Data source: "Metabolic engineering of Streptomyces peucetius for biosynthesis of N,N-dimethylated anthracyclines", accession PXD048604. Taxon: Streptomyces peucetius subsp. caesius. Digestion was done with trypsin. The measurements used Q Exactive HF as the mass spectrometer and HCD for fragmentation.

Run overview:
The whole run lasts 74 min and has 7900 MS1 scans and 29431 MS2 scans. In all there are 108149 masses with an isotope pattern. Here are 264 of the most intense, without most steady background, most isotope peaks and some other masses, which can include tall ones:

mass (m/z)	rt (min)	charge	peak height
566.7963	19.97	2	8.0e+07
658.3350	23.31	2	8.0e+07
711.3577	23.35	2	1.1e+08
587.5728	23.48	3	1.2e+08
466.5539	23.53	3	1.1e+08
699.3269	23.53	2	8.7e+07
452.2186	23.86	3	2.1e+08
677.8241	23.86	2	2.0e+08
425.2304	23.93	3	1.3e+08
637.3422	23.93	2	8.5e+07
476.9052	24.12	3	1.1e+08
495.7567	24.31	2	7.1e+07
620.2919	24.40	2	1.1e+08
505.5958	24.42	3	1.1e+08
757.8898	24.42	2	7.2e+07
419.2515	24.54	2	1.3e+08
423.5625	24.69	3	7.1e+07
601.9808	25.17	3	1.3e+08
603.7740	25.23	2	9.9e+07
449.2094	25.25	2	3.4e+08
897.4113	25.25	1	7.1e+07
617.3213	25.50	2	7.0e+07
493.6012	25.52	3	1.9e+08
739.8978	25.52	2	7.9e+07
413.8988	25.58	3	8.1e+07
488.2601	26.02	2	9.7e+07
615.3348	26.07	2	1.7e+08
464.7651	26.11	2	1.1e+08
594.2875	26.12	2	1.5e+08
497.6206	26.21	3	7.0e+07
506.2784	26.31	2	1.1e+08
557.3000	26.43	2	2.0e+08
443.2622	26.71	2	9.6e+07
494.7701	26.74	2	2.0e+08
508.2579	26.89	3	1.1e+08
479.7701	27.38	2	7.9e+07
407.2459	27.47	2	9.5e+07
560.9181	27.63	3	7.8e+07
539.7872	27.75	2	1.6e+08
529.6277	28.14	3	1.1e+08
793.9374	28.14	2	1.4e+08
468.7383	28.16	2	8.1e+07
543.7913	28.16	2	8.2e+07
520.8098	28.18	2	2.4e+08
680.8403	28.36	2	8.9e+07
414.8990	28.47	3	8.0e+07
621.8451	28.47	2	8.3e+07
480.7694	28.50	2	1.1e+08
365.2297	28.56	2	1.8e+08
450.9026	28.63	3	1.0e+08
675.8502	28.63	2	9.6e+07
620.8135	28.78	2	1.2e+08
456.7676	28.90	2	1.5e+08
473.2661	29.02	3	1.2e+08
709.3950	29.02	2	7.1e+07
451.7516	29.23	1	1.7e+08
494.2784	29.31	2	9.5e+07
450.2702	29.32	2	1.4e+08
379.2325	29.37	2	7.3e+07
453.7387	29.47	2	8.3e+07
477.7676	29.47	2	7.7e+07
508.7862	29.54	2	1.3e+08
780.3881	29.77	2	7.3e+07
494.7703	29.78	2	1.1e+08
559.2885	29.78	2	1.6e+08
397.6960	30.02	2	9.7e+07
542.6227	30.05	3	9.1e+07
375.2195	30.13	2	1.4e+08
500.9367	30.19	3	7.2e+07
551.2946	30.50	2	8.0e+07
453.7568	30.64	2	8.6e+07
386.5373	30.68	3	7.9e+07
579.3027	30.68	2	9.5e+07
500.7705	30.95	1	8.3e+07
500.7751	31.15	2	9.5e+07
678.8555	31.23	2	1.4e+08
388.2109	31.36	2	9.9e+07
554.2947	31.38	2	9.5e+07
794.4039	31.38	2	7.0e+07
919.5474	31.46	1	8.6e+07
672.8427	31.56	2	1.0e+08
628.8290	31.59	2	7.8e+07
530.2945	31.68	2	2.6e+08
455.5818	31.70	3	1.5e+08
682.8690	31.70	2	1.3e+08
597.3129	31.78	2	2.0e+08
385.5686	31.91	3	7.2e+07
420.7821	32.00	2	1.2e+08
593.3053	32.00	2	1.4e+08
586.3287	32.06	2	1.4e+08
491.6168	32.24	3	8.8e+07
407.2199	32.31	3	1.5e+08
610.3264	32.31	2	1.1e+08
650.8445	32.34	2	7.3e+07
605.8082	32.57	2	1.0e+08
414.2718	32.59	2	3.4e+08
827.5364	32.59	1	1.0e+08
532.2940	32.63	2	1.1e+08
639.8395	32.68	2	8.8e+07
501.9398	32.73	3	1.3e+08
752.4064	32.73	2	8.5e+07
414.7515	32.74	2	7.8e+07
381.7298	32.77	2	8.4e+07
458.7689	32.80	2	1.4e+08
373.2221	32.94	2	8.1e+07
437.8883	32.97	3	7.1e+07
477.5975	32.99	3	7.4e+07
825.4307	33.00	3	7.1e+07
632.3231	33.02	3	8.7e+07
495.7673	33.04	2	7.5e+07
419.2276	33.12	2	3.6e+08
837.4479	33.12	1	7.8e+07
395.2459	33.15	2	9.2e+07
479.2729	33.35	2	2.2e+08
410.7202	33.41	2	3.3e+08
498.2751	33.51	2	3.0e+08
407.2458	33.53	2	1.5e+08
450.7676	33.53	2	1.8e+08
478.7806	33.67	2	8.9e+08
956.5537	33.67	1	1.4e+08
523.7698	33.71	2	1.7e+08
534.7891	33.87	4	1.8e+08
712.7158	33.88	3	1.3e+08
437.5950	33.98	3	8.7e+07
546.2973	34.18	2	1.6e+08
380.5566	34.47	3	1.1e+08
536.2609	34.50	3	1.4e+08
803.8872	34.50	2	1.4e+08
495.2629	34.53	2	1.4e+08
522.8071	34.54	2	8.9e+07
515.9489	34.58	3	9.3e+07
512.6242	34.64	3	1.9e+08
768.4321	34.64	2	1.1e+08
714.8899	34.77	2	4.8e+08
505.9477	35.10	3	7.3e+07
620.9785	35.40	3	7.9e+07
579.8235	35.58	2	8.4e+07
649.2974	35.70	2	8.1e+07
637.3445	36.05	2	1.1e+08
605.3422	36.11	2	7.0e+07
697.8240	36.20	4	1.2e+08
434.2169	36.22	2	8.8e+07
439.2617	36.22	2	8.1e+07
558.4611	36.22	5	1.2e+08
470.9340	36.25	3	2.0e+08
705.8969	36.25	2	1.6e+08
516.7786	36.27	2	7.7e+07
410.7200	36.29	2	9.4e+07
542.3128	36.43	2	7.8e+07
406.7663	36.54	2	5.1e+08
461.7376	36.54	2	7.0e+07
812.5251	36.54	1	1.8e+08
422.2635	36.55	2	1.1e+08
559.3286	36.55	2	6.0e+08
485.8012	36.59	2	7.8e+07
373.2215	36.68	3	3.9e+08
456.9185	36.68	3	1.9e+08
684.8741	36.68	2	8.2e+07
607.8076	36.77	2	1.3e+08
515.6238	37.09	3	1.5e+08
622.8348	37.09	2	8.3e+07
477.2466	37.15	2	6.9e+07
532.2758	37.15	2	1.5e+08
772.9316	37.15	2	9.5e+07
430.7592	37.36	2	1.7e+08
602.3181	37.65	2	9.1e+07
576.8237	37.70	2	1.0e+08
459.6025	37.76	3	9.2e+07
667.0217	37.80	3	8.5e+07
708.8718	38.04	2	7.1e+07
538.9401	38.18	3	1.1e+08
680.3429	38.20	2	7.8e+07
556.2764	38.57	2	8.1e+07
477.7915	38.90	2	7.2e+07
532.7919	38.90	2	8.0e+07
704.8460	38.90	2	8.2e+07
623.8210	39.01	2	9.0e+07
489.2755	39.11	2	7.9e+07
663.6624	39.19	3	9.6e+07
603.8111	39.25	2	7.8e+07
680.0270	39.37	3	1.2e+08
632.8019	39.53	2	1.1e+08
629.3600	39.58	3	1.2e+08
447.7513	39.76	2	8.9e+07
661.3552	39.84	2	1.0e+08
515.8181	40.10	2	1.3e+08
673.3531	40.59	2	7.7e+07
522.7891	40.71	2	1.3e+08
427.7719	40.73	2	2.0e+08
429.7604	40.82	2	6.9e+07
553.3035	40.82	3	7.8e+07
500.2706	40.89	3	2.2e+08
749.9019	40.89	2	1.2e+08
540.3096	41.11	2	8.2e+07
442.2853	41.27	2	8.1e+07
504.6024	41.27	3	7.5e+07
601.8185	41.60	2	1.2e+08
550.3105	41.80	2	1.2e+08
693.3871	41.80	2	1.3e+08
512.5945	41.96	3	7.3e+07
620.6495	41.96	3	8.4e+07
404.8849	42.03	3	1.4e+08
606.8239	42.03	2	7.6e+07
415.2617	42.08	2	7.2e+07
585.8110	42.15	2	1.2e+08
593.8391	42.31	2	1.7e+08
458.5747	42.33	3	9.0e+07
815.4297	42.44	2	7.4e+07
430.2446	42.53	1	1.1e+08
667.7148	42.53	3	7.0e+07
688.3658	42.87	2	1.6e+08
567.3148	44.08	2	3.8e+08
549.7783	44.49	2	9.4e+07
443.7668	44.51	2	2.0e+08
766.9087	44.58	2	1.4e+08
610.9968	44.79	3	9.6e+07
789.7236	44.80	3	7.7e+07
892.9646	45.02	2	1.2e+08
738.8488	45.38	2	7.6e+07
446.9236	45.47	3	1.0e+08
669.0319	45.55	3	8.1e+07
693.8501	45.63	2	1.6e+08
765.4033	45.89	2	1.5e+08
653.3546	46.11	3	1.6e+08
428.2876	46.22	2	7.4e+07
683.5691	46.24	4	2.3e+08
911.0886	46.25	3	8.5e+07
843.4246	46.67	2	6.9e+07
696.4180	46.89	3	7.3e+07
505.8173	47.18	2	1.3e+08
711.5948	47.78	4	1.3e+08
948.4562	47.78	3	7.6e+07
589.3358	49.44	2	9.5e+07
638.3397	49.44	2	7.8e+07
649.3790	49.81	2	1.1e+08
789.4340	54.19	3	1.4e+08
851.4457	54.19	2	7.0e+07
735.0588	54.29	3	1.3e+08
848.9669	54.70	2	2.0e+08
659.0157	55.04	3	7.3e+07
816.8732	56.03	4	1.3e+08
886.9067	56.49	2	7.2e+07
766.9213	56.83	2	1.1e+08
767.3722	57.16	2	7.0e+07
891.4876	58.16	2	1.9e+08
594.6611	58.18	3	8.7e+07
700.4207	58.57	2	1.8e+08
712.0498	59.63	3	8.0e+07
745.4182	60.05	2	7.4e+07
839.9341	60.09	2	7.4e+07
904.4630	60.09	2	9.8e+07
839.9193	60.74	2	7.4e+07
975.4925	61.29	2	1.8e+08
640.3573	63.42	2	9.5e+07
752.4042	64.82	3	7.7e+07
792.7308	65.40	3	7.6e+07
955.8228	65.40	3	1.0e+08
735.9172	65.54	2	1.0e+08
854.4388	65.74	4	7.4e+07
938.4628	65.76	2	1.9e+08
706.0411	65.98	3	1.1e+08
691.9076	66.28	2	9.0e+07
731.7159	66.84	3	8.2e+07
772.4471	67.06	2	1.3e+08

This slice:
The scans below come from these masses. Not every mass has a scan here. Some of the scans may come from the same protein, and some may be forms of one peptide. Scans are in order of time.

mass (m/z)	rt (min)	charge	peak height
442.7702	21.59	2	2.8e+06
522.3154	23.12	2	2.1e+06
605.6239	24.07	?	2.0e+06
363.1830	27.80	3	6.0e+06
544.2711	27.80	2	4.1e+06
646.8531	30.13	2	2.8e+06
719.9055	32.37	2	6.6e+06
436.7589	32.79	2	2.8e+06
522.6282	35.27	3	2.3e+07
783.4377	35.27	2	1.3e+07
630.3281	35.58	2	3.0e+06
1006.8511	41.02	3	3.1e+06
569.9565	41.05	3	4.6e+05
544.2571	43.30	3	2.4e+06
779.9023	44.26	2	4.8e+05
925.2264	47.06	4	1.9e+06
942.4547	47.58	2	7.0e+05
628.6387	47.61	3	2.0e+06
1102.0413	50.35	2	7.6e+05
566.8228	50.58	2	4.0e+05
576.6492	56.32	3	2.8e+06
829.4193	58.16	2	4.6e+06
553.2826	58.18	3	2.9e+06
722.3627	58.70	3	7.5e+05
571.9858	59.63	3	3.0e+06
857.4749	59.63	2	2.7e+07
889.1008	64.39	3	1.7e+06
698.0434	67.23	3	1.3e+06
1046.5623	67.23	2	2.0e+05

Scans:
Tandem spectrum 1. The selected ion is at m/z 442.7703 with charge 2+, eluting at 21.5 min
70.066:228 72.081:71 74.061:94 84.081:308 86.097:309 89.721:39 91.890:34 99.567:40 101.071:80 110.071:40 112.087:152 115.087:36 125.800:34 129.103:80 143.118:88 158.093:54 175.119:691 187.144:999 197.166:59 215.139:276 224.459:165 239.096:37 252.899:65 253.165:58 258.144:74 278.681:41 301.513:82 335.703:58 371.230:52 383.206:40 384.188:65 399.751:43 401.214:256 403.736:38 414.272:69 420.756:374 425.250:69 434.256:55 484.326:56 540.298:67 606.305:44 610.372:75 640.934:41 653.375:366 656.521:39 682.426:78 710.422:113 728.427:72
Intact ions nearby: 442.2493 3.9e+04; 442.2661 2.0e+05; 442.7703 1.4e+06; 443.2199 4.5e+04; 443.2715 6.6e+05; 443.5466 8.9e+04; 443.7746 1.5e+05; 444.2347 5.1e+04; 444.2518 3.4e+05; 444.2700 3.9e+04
Interpretation: no reliable match

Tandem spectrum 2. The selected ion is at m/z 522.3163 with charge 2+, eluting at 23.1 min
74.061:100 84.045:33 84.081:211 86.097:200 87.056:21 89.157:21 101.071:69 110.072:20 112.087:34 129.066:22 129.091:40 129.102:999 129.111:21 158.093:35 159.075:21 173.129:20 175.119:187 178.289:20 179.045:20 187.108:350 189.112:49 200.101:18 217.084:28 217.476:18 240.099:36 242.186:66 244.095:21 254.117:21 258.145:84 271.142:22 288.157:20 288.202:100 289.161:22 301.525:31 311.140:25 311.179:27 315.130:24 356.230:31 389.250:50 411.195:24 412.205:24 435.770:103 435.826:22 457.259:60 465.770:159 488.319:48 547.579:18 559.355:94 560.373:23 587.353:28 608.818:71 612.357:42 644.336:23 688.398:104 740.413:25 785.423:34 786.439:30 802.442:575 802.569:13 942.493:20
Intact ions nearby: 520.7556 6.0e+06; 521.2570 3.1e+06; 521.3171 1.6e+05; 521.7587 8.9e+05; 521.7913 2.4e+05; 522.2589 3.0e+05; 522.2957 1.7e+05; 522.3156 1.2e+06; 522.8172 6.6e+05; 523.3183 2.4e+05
Interpretation: IKNEAVTIR [0.99]
Peak assignments:
74.06	T immonium
84.05	E-H2O immonium
84.08	K-NH3 immonium
86.10	L/I immonium
87.06	N immonium
112.09	R-NH3 immonium
158.09	y1-NH3
175.12	y1
242.19	b2
288.20	y2
315.13	internal NEA
356.23	b3
389.25	y3
457.26	y8-NH3^2+
465.77	y8^2+
488.32	y4
559.36	y5
688.40	y6
802.44	y7

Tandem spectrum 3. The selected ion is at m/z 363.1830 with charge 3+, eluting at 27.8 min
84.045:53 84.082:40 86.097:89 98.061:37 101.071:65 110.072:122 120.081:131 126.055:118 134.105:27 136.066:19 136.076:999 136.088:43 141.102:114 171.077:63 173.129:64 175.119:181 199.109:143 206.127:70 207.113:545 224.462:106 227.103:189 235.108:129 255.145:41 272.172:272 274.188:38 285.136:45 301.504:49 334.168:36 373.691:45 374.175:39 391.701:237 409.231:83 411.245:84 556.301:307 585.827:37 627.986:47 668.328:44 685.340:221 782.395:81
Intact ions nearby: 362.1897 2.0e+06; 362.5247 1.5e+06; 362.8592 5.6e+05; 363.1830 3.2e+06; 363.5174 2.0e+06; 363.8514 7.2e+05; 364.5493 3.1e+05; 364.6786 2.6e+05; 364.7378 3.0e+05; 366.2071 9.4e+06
Interpretation: AYAPEFHPR [0.99]
Peak assignments:
84.05	E-H2O immonium
110.07	H immonium
120.08	F immonium
136.08	Y immonium
175.12	y1
199.11	internal PE-CO
207.11	a2
227.10	internal PE
235.11	b2
255.15	y2-NH3
272.17	y2
285.14	internal FH
334.17	y5-H2O^2+
391.70	y6^2+
409.23	y3
556.30	y4
685.34	y5
782.40	y6

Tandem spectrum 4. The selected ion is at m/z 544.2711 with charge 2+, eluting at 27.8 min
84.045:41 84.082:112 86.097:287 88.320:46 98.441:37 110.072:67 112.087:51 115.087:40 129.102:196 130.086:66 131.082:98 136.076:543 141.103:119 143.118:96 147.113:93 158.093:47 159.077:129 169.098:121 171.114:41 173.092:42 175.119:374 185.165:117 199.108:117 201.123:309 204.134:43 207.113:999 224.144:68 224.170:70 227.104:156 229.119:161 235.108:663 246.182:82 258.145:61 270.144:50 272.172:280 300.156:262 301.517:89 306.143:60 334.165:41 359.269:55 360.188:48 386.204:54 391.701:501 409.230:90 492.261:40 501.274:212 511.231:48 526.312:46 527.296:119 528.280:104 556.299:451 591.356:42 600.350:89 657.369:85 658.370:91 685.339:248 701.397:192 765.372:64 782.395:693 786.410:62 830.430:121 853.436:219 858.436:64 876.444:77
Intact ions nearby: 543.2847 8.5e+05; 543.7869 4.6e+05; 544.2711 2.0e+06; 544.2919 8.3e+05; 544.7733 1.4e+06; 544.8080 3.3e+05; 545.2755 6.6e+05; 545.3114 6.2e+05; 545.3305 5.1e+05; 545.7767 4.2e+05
Same neutral mass as scan 3, at another charge and at about the same time. The peaks in common include that scan's b2, y1, y2, y3, y4, y5, y6 and y6^2+.
Interpretation: AYAPEFHPR [0.99]
Peak assignments:
84.05	E-H2O immonium
110.07	H immonium
112.09	R-NH3 immonium
136.08	Y immonium
141.10	internal AP-CO
158.09	y1-NH3
169.10	internal AP
175.12	y1
199.11	internal PE-CO
207.11	a2
227.10	internal PE
235.11	b2
272.17	y2
306.14	b3
391.70	y6^2+
409.23	y3
511.23	internal PEFH
556.30	y4
685.34	y5
765.37	y6-NH3
782.40	y6
853.44	y7

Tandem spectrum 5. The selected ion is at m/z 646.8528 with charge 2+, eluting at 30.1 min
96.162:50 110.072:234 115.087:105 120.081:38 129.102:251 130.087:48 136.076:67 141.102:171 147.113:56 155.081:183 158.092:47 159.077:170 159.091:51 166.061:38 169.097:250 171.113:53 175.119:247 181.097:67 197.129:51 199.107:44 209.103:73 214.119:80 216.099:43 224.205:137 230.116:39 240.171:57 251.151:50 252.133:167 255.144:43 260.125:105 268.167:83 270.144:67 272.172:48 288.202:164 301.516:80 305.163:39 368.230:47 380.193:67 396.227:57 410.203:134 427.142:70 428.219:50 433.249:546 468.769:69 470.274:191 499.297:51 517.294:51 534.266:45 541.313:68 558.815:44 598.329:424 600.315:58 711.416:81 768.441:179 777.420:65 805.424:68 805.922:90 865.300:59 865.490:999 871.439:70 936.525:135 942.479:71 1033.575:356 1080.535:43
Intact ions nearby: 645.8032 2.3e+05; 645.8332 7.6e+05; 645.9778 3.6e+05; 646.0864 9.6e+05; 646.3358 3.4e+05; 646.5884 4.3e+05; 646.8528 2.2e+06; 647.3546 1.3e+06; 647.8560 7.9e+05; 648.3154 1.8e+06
Interpretation: TGTPAPGIGAPTPR [0.99]
Peak assignments:
141.10	internal PA-CO
155.08	internal PG
158.09	y1-NH3
159.08	b2
169.10	internal PA
171.11	internal GI
175.12	y1
181.10	internal TP-H2O
199.11	internal TP
252.13	internal TPA-H2O
255.14	y2-NH3
260.13	b3
268.17	internal PGI
270.14	internal TPA
272.17	y2
396.23	internal PGIGA
410.20	b5-H2O
428.22	b5
433.25	y9^2+
468.77	y10^2+
470.27	y4
517.29	y11^2+
541.31	y5
558.82	y12-H2O^2+
598.33	y6
711.42	y7
768.44	y8
805.42	b10-H2O
865.49	y9
936.53	y10
1033.58	y11

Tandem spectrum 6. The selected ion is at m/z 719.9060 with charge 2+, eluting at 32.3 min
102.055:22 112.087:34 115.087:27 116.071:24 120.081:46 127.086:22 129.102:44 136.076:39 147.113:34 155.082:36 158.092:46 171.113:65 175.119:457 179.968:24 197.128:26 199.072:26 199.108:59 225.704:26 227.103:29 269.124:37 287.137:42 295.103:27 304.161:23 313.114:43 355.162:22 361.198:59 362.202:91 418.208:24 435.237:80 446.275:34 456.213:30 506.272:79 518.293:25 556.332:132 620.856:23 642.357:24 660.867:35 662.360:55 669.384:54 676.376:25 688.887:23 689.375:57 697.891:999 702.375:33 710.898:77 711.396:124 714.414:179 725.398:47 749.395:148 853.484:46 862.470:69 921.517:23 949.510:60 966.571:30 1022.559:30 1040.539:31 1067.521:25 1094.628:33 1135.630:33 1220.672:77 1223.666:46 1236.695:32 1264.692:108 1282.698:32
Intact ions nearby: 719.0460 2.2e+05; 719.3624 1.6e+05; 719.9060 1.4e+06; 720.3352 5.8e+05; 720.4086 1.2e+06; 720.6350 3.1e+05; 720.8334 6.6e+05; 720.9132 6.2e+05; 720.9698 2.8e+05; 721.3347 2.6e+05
Interpretation: TPEQLRPVTIER [0.99]
Peak assignments:
102.06	E immonium
112.09	R-NH3 immonium
158.09	y1-NH3
171.11	a2
175.12	y1
197.13	internal PV
199.11	b2
227.10	internal PE
287.14	y2-NH3
304.16	y2
355.16	internal PEQ
456.21	b4
518.29	y4
556.33	y9^2+
620.86	y10^2+
660.87	y11-NH3^2+
669.38	y11^2+
710.90	prec-H2O^2+
711.40	prec-NH3^2+
714.41	y6
725.40	b6
853.48	y7-NH3
921.52	b8
966.57	y8-NH3
1022.56	b9
1094.63	y9-NH3
1223.67	y10-NH3
1236.70	a11
1264.69	b11

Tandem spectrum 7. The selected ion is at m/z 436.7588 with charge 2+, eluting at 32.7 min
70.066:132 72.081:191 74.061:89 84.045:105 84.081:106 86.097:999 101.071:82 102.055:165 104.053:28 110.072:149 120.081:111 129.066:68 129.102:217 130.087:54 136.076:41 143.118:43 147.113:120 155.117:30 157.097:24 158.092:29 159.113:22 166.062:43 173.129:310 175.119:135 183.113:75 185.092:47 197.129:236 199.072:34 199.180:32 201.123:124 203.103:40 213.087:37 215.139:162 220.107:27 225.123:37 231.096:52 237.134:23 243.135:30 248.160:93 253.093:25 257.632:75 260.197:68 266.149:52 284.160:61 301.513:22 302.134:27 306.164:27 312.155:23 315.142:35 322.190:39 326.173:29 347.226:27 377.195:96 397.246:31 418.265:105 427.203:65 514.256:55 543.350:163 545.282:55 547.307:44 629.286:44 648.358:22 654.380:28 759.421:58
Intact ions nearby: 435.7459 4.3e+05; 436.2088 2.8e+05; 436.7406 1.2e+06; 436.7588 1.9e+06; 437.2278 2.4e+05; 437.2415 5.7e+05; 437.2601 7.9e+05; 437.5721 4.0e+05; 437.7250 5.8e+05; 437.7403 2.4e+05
Interpretation: LSEPSVLK [0.99]
Peak assignments:
70.07	P immonium
72.08	V immonium
84.05	E-H2O immonium
84.08	K-NH3 immonium
86.10	L/I immonium
102.06	E immonium
129.10	y1-H2O
130.09	y1-NH3
147.11	y1
157.10	internal PS-CO
173.13	a2
183.11	b2-H2O
185.09	internal PS
201.12	b2
215.14	y4-NH3^2+
260.20	y2
266.15	internal PSV-H2O
284.16	internal PSV
312.16	b3-H2O
397.25	internal PSVL
514.26	b5
543.35	y5
654.38	y6-H2O
759.42	y7

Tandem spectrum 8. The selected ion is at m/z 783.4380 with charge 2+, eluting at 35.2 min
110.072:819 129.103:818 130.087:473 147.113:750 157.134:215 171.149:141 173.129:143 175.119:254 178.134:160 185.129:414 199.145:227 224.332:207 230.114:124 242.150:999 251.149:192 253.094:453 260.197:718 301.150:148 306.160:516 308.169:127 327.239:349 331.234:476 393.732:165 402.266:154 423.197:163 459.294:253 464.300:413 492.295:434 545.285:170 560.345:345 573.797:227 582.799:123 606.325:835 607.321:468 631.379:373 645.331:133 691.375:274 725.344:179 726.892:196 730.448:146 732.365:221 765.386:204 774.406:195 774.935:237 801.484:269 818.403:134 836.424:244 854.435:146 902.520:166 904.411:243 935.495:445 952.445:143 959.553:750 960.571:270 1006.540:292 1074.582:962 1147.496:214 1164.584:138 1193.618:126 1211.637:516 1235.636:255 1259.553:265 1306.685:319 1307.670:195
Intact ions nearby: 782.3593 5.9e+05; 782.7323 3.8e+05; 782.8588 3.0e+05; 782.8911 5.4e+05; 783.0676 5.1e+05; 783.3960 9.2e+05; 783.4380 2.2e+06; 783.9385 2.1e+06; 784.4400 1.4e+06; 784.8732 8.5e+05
Interpretation: LAGLHDGTAVATGAALK [0.99]
Peak assignments:
110.07	H immonium
129.10	y1-H2O
130.09	y1-NH3
147.11	y1
157.13	a2
185.13	b2
230.11	internal GTA
242.15	b3
251.15	internal LH
253.09	internal HD
260.20	y2
301.15	internal ATGA
308.17	internal GLH
331.23	y3
402.27	y4
423.20	internal GLHD
459.29	y5
464.30	a5
492.30	b5
545.29	b12-H2O^2+
560.35	y6
573.80	b13-H2O^2+
582.80	b13^2+
606.33	y13^2+
607.32	b6
631.38	y7
691.38	y15^2+
726.89	y16^2+
730.45	y8
765.39	b8
774.94	prec-NH3^2+
801.48	y9
836.42	b9
902.52	y10
935.50	b10
959.55	y11
1006.54	b11
1074.58	y12
1193.62	y13-H2O
1211.64	y13
1235.64	b14
1306.69	b15
Looks chimeric with: VVITKDETTIVDGAGDSDQVAGR/3 at m/z 782.73, with y1 175.12, b2 199.15, y6 645.33, y7 732.37, y9 904.41, y12 1147.50

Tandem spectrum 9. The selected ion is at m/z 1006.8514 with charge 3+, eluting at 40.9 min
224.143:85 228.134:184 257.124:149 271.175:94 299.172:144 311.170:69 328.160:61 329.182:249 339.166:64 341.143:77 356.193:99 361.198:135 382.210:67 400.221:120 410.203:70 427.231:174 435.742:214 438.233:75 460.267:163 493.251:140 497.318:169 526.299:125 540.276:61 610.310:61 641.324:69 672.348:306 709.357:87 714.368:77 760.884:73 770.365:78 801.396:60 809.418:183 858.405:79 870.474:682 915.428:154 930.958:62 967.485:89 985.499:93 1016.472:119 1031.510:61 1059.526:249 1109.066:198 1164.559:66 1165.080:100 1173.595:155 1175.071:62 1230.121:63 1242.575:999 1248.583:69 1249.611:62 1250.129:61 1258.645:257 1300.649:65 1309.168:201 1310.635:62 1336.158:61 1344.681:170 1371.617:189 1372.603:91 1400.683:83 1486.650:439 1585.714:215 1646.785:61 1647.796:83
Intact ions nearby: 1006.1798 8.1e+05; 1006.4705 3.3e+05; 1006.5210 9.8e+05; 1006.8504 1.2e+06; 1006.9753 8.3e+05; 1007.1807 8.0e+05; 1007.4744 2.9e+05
Interpretation: no confident match

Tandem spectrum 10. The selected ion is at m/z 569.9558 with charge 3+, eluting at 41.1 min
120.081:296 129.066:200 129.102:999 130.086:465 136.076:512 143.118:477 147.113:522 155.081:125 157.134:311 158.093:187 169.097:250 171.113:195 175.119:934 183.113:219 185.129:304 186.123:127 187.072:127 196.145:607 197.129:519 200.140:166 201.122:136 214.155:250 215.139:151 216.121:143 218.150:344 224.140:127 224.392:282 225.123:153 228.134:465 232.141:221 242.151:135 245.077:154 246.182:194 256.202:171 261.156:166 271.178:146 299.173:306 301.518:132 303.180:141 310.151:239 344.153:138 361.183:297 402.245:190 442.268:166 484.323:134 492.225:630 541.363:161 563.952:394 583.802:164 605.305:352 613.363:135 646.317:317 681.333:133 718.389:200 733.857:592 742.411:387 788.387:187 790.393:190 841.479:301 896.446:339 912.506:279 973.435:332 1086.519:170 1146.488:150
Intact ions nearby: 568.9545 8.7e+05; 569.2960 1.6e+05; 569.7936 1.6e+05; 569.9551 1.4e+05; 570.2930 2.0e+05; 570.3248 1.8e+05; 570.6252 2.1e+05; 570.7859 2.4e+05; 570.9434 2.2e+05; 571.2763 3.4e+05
Interpretation: QLGQDRYELIMGER [0.99]
Peak assignments:
136.08	Y immonium
158.09	y1-NH3
175.12	y1
214.16	a2
224.14	b2-H2O
225.12	b2-NH3
242.15	b2
271.18	a3
299.17	b3
344.15	y3-NH3
361.18	y3
492.23	y4
563.95	prec-H2O^3+
583.80	y9^2+
605.31	y5
681.33	b6-NH3
718.39	y6
733.86	y12^2+
790.39	y13^2+
973.44	b8-NH3
1086.52	b9-NH3

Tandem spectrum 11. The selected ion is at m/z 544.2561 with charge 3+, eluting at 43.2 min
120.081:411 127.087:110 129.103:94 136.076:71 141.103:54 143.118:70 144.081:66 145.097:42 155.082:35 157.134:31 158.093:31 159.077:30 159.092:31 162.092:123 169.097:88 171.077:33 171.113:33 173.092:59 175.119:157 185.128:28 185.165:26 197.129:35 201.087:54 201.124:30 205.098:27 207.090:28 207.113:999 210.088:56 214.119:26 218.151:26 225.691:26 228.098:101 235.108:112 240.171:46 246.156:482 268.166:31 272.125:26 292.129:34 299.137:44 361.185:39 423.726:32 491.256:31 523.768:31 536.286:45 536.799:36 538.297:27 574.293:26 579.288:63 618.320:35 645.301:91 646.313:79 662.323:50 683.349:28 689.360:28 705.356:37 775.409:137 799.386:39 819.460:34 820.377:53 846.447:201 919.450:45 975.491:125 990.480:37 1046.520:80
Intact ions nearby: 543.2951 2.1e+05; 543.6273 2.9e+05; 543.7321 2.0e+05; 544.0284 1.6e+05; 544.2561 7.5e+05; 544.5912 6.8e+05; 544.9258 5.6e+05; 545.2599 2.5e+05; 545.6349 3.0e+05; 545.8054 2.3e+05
Interpretation: no confident match

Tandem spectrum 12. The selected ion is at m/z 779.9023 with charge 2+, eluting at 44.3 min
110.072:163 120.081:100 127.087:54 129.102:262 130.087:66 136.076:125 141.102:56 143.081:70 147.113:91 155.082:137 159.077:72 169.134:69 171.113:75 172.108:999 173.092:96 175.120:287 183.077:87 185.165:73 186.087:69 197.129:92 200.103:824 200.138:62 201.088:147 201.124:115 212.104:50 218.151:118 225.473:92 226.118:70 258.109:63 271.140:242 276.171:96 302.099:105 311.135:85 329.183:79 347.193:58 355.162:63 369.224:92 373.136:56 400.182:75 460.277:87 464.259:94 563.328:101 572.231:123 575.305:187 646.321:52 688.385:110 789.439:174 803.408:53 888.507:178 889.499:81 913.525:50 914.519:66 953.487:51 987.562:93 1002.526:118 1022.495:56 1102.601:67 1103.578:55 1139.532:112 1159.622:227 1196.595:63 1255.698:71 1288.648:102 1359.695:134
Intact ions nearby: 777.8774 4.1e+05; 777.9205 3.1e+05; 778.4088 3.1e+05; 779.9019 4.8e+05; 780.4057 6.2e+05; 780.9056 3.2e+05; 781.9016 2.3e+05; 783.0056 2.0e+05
Interpretation: no peptide assigned

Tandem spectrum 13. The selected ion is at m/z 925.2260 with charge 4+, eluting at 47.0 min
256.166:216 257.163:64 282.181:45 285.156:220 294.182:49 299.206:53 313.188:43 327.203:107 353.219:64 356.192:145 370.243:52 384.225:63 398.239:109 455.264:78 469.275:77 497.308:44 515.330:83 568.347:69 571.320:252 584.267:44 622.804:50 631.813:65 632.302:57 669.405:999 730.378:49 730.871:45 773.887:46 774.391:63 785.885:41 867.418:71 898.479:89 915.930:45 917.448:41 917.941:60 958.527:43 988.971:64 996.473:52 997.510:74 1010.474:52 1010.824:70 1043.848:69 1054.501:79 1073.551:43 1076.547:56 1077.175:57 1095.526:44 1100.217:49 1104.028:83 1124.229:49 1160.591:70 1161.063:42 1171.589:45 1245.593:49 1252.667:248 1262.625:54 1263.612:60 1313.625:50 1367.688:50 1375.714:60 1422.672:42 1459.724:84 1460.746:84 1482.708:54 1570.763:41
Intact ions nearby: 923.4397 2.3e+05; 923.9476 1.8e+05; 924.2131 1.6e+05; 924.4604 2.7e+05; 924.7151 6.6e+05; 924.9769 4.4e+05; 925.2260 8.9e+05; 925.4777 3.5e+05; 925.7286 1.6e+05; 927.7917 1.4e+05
Interpretation: IAAAAAVVPLRDGAVATGDATGAGHDDPSAVNDPGQVLR with an M+2 precursor [0.90]
Peak assignments:
256.17	b3
285.16	internal AVN
299.21	a4
313.19	internal AAAV
327.20	b4
370.24	y3-NH3
398.24	b5
469.28	b6
515.33	y4
568.35	b7
584.27	internal PSAVND
669.41	y6
898.48	y8
988.97	y20^2+
1076.55	y33^3+
1100.22	y34^3+
1252.67	y12
1262.63	b28-NH3^2+
1367.69	y13
1482.71	y14

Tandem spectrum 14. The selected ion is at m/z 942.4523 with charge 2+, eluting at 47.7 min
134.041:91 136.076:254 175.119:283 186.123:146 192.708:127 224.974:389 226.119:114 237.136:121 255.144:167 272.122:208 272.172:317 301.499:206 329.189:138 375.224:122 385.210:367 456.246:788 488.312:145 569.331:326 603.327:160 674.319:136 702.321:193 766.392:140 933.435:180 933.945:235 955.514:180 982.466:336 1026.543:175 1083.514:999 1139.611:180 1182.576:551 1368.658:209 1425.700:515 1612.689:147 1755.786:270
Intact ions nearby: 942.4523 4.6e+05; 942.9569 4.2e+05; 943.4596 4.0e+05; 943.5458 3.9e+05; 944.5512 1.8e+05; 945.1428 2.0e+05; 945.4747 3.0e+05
Interpretation: KGSGEGWVTSEYSMLPR [0.99]
Peak assignments:
136.08	Y immonium
175.12	y1
186.12	b2
255.14	b3-H2O
272.17	y2
603.33	y5
702.32	b7
766.39	y6
933.44	prec-H2O^2+
933.95	prec-NH3^2+
982.47	y8
1083.51	y9
1182.58	y10
1368.66	y11
1755.79	y16

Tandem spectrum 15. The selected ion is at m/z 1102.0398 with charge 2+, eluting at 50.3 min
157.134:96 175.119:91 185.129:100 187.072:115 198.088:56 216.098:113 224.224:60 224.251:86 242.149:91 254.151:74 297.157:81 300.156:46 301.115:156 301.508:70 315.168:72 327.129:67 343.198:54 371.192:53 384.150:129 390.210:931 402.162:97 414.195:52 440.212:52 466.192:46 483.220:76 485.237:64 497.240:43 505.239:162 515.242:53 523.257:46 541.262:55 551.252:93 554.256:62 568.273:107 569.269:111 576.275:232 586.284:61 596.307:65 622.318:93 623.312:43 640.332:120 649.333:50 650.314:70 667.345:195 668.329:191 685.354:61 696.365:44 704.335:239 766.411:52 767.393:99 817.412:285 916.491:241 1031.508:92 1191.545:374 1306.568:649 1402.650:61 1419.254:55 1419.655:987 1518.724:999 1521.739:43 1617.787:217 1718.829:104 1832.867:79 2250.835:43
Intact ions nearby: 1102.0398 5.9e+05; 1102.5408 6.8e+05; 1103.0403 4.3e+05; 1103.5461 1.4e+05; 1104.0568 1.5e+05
Interpretation: ALGENTVVLDC(+57.02)DVLQADGGTR [0.99]
Peak assignments:
157.13	a2
175.12	y1
185.13	b2
187.07	internal GE
198.09	internal NT-H2O
216.10	internal NT
242.15	b3
297.16	internal NTV-H2O
300.16	internal LGE
301.12	internal GEN
315.17	internal NTV
343.20	a4
371.19	b4
390.21	y4
402.16	internal GENT
485.24	b5
505.24	y5
568.27	b6-H2O
576.28	y6
586.28	b6
667.35	b7-H2O
668.33	b7-NH3
685.35	b7
704.34	y7
766.41	b8-H2O
767.39	b8-NH3
817.41	y8
916.49	y9
1031.51	y10
1191.55	y11
1306.57	y12
1419.66	y13
1518.72	y14
1617.79	y15
1718.83	y16
1832.87	y17

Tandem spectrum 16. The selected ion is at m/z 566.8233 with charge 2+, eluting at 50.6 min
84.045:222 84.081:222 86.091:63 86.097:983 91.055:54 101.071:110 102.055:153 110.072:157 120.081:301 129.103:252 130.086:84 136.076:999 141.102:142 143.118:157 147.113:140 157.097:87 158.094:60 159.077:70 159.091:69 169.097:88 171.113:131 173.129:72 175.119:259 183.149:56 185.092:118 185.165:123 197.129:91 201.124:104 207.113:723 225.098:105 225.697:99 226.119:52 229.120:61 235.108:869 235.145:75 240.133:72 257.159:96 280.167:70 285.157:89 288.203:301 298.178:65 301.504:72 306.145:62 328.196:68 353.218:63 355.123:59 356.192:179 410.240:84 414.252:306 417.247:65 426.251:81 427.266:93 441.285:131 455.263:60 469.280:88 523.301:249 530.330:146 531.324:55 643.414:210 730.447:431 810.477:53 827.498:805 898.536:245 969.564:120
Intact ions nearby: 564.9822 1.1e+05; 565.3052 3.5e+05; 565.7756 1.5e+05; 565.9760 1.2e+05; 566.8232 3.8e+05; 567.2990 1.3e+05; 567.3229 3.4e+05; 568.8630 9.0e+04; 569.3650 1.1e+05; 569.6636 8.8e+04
Interpretation: YAAPSLLEIR [0.99]
Peak assignments:
84.05	E-H2O immonium
86.10	L/I immonium
102.06	E immonium
136.08	Y immonium
141.10	internal AP-CO
157.10	internal PS-CO
158.09	y1-NH3
169.10	internal AP
173.13	internal SL-CO
175.12	y1
185.09	internal PS
201.12	internal SL
207.11	a2
235.11	b2
240.13	internal AAP
280.17	internal PSL-H2O
288.20	y2
298.18	internal PSL
306.15	b3
414.25	y7^2+
417.25	y3
530.33	y4
643.41	y5
730.45	y6
810.48	y7-NH3
827.50	y7
898.54	y8
969.56	y9

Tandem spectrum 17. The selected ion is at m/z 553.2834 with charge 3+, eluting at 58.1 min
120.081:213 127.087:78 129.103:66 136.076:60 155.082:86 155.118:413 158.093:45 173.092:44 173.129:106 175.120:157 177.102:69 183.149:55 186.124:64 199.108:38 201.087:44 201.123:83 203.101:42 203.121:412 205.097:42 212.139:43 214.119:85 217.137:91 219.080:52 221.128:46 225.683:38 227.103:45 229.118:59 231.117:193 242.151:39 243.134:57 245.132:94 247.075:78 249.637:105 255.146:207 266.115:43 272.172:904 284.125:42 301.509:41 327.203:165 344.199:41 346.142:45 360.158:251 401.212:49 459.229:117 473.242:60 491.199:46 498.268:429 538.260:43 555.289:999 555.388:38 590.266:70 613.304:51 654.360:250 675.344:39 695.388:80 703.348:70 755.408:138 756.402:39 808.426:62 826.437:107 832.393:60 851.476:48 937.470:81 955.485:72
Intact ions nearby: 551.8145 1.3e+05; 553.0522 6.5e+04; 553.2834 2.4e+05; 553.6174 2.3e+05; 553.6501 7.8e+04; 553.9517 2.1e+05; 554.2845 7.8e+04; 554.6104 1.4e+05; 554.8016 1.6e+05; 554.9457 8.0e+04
Interpretation: VMLDMLEATVGPEPR [0.99]
Peak assignments:
127.09	internal GP-CO
155.08	internal GP
158.09	y1-NH3
173.09	internal AT
173.13	internal TV-CO
175.12	y1
199.11	internal PE-CO
201.09	internal EA
201.12	internal TV
203.12	a2
217.14	internal ML-CO
219.08	internal DM-CO
227.10	internal PE
229.12	internal LD
231.12	b2
243.13	internal LE
245.13	internal ML
247.08	internal DM
249.64	y4^2+
255.15	y2-NH3
266.12	internal GPE-H2O
272.17	y2
284.13	internal GPE
344.20	b3
360.16	internal MLD
401.21	y3
459.23	b4
473.24	internal LDML
491.20	internal MLDM
498.27	y4
538.26	y5-NH3
555.29	y5
590.27	b5
654.36	y6
703.35	b6
755.41	y7
808.43	y8-H2O
826.44	y8
832.39	b7
937.47	y9-H2O
955.49	y9

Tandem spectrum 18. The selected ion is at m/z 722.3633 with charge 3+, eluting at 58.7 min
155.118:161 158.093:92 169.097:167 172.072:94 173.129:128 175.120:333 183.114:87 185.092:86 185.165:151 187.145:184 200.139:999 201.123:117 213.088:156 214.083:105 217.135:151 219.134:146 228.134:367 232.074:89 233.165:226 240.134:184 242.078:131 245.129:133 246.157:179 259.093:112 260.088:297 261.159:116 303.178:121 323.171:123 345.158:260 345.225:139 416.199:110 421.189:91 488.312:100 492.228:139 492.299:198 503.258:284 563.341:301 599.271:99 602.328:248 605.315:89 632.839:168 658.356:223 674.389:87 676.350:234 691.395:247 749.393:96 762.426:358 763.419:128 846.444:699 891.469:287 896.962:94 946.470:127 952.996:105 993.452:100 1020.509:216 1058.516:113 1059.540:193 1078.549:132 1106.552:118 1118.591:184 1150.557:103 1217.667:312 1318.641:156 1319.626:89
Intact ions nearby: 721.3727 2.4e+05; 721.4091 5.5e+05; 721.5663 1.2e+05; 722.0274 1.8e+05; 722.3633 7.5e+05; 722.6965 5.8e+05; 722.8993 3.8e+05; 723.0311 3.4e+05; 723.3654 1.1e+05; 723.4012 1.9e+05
Interpretation: FIC(+57.02)ALAPAATEEEAQAFVAR [0.99]
Peak assignments:
158.09	y1-NH3
175.12	y1
233.17	a2
240.13	internal APA
246.16	y2
261.16	b2
345.16	internal IC(+57.02)A
345.23	y3
416.20	internal C(+57.02)ALA
421.19	b3
492.23	b4
492.30	y4
563.34	y5
599.27	internal PAATEE
605.32	b5
676.35	b6
691.40	y6
762.43	y7
891.47	y8
1020.51	y9

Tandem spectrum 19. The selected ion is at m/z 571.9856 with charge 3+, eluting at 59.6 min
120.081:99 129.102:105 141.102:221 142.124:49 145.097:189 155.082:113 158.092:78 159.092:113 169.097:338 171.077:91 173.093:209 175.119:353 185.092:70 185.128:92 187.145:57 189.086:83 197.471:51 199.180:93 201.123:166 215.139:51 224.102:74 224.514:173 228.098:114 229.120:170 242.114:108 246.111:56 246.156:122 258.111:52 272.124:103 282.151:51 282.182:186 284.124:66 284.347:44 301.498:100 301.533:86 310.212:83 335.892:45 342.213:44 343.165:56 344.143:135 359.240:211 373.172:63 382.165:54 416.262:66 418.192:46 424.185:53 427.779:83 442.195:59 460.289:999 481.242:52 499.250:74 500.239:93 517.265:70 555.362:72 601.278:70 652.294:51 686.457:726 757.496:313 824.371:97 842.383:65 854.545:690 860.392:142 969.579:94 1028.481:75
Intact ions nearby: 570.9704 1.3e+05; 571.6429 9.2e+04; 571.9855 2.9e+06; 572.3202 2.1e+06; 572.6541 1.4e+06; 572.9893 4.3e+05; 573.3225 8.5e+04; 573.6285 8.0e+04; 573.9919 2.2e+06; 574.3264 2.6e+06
Interpretation: ATSTGVDLDPALLTIAR [0.99]
Peak assignments:
141.10	internal PA-CO
145.10	a2
155.08	b2-H2O
158.09	y1-NH3
169.10	internal PA
171.08	internal TS-H2O
173.09	b2
175.12	y1
185.13	internal AL
187.15	internal LT-CO
189.09	internal TS
201.12	internal DL-CO
215.14	internal LT
228.10	internal STG-H2O
229.12	internal DL
242.11	b3-H2O
246.11	internal STG
246.16	y2
272.12	internal GVD
282.18	internal PAL
284.12	internal DPA
342.21	y3-NH3
343.17	b4-H2O
344.14	internal DLD
359.24	y3
373.17	internal TGVD
418.19	b5
427.78	y8^2+
460.29	y4
499.25	b6-H2O
517.27	b6
555.36	y5-H2O
686.46	y6
757.50	y7
842.38	b9-H2O
854.55	y8
860.39	b9
969.58	y9
1028.48	b11

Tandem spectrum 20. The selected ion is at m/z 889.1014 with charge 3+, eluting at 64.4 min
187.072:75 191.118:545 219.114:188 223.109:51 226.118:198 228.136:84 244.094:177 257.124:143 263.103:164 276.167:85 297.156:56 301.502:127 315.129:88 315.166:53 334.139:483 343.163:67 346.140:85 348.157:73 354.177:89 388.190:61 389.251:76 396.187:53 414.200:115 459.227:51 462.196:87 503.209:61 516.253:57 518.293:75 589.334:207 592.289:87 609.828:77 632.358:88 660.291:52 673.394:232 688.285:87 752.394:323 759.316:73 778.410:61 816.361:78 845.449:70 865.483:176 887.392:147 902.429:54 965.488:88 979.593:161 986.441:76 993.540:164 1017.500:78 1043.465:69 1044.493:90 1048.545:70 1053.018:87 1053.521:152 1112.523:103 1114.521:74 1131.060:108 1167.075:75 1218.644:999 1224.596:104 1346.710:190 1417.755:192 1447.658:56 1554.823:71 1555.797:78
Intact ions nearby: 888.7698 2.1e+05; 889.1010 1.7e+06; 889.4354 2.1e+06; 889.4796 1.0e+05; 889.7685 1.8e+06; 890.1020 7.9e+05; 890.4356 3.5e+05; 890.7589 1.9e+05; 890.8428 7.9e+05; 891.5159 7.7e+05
Interpretation: AFDAGVANFW(+31.99)HAQPQQLYAELTR [0.85]; else another sequence or form [0.15]
Peak assignments:
187.07	internal DA
191.12	a2
219.11	b2
226.12	internal QP
228.14	internal AGV
244.09	internal DAG
257.12	internal QQ
263.10	internal FD
276.17	y2
297.16	internal AQP
334.14	b3
343.16	internal DAGV
354.18	internal QPQ
389.25	y3
462.20	b5
518.29	y4
589.33	y5
609.83	y10^2+
660.29	b12^2+
752.39	y6
865.48	y7
993.54	y8
1017.50	y16^2+
1044.49	y17-NH3^2+
1053.02	y17^2+
1053.52	y17^2+ isotope
1131.06	y19^2+
1218.64	y10
1346.71	y11
1417.76	y12
1447.66	b13
1554.82	y13

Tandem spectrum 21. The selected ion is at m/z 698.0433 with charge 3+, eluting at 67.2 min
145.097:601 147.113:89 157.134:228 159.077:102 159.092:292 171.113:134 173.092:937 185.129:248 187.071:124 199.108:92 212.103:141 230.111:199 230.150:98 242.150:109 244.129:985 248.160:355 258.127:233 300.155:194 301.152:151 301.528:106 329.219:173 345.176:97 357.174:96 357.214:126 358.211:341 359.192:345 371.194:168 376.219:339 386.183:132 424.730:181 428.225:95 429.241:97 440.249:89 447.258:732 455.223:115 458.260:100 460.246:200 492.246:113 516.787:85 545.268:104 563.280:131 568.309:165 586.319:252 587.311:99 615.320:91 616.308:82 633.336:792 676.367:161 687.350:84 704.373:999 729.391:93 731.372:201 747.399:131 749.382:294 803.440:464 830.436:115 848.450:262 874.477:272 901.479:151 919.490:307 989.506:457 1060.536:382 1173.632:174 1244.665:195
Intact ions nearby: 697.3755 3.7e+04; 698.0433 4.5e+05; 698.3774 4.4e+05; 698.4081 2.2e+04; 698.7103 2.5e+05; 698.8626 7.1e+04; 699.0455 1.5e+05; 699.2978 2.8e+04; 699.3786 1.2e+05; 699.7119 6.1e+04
Interpretation: TAAITGAYVALADAVAWAQTK [0.99]
Peak assignments:
145.10	a2
147.11	y1
157.13	internal AI-CO
159.08	internal TG
159.09	W immonium
171.11	internal VA
173.09	b2
185.13	internal AI
187.07	internal AD
230.15	y2-H2O
242.15	internal AVA
244.13	b3
248.16	y2
300.16	internal LAD
301.15	internal AQT
329.22	a4
357.21	b4
358.21	y3-H2O
359.19	y3-NH3
371.19	internal ALAD
376.22	y3
386.18	internal WAQ
440.25	b5-H2O
447.26	y4
458.26	b5
568.31	b7-H2O
586.32	b7
615.32	y5-H2O
616.31	y5-NH3
633.34	y5
687.35	y6-NH3
704.37	y6
731.37	b8-H2O
749.38	b8
803.44	y7
830.44	b9-H2O
848.45	b9
874.48	y8
901.48	b10-H2O
919.49	b10
989.51	y9
1060.54	y10
1173.63	y11
1244.67	y12

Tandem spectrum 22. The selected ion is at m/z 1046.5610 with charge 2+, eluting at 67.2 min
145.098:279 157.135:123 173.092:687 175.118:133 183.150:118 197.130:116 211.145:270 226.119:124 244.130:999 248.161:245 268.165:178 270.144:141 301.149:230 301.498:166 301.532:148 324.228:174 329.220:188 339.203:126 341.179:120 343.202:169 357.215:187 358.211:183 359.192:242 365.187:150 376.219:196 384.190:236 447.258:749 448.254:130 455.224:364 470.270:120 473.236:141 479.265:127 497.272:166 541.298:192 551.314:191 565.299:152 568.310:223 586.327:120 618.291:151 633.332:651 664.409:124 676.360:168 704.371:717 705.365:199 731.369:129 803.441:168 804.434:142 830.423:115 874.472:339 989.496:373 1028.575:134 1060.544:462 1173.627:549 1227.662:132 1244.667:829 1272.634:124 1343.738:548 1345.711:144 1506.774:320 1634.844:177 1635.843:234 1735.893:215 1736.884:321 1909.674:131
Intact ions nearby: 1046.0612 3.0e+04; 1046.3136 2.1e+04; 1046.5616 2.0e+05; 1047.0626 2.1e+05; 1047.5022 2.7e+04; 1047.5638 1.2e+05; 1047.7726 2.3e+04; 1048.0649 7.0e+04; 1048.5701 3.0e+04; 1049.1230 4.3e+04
Same neutral mass as scan 21, in a different charge state and at about the same time. Shared peaks include scan 21's y5, y6, y7, y8, y9, y10, y11 and y12.
Interpretation: TAAITGAYVALADAVAWAQTK [0.99]
Peak assignments:
145.10	a2
173.09	b2
226.12	b3-H2O
244.13	b3
248.16	y2
301.15	internal AQT
329.22	a4
339.20	b4-H2O
357.22	b4
358.21	y3-H2O
359.19	y3-NH3
376.22	y3
447.26	y4
497.27	b6-H2O
568.31	b7-H2O
586.33	b7
633.33	y5
704.37	y6
731.37	b8-H2O
803.44	y7
874.47	y8
989.50	y9
1060.54	y10
1173.63	y11
1244.67	y12
1343.74	y13
1506.77	y14
1634.84	y16
1635.84	y16 isotope
1735.89	y17
1736.88	y17 isotope

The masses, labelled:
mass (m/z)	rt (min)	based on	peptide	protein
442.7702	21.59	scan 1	unknown	-
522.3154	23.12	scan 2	IKNEAVTIR	-
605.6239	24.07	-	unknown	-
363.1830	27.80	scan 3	AYAPEFHPR	-
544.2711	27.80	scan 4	AYAPEFHPR	-
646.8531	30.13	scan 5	TGTPAPGIGAPTPR	-
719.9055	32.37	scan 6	TPEQLRPVTIER	rph
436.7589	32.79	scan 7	LSEPSVLK	-
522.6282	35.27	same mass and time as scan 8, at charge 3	LAGLHDGTAVATGAALK	-
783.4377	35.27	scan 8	LAGLHDGTAVATGAALK	-
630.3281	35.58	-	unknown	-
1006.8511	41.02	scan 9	unknown	-
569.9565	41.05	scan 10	QLGQDRYELIMGER	-
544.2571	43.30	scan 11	unknown	-
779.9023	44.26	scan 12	unknown	-
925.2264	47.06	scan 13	IAAAAAVVPLRDGAVATGDATGAGHDDPSAVNDPGQVLR with an M+2 precursor	-
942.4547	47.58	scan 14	KGSGEGWVTSEYSMLPR	rph
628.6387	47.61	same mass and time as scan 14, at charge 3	KGSGEGWVTSEYSMLPR	rph
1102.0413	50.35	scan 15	ALGENTVVLDC(+57.02)DVLQADGGTR	rph
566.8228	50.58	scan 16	YAAPSLLEIR	-
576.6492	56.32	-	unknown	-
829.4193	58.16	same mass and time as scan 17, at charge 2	VMLDMLEATVGPEPR	Class I SAM-dependent methyltransferase (A0ABY6II33)
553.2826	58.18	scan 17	VMLDMLEATVGPEPR	Class I SAM-dependent methyltransferase (A0ABY6II33)
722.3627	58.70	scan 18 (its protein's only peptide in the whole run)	FIC(+57.02)ALAPAATEEEAQAFVAR	YigZ family protein (A0ABY6I4T6) (rests on one peptide)
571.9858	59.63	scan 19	ATSTGVDLDPALLTIAR	Class I SAM-dependent methyltransferase (A0ABY6II33)
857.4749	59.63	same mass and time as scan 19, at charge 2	ATSTGVDLDPALLTIAR	Class I SAM-dependent methyltransferase (A0ABY6II33)
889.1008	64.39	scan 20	AFDAGVANFW(+31.99)HAQPQQLYAELTR	-
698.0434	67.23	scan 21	TAAITGAYVALADAVAWAQTK	rph
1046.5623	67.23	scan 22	TAAITGAYVALADAVAWAQTK	rph

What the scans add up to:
- Scans 6, 14, 15, 21 and 22: 4 peptides of Ribonuclease PH (rph, A0ABY6I996). These scans cover residues 8-19, 53-69 and 107-148 of its 244 residues.
- Scans 17 and 19: 2 peptides of Class I SAM-dependent methyltransferase (OGH68_24605, A0ABY6II33). These scans cover residues 10-24 and 46-62 of its 229 residues.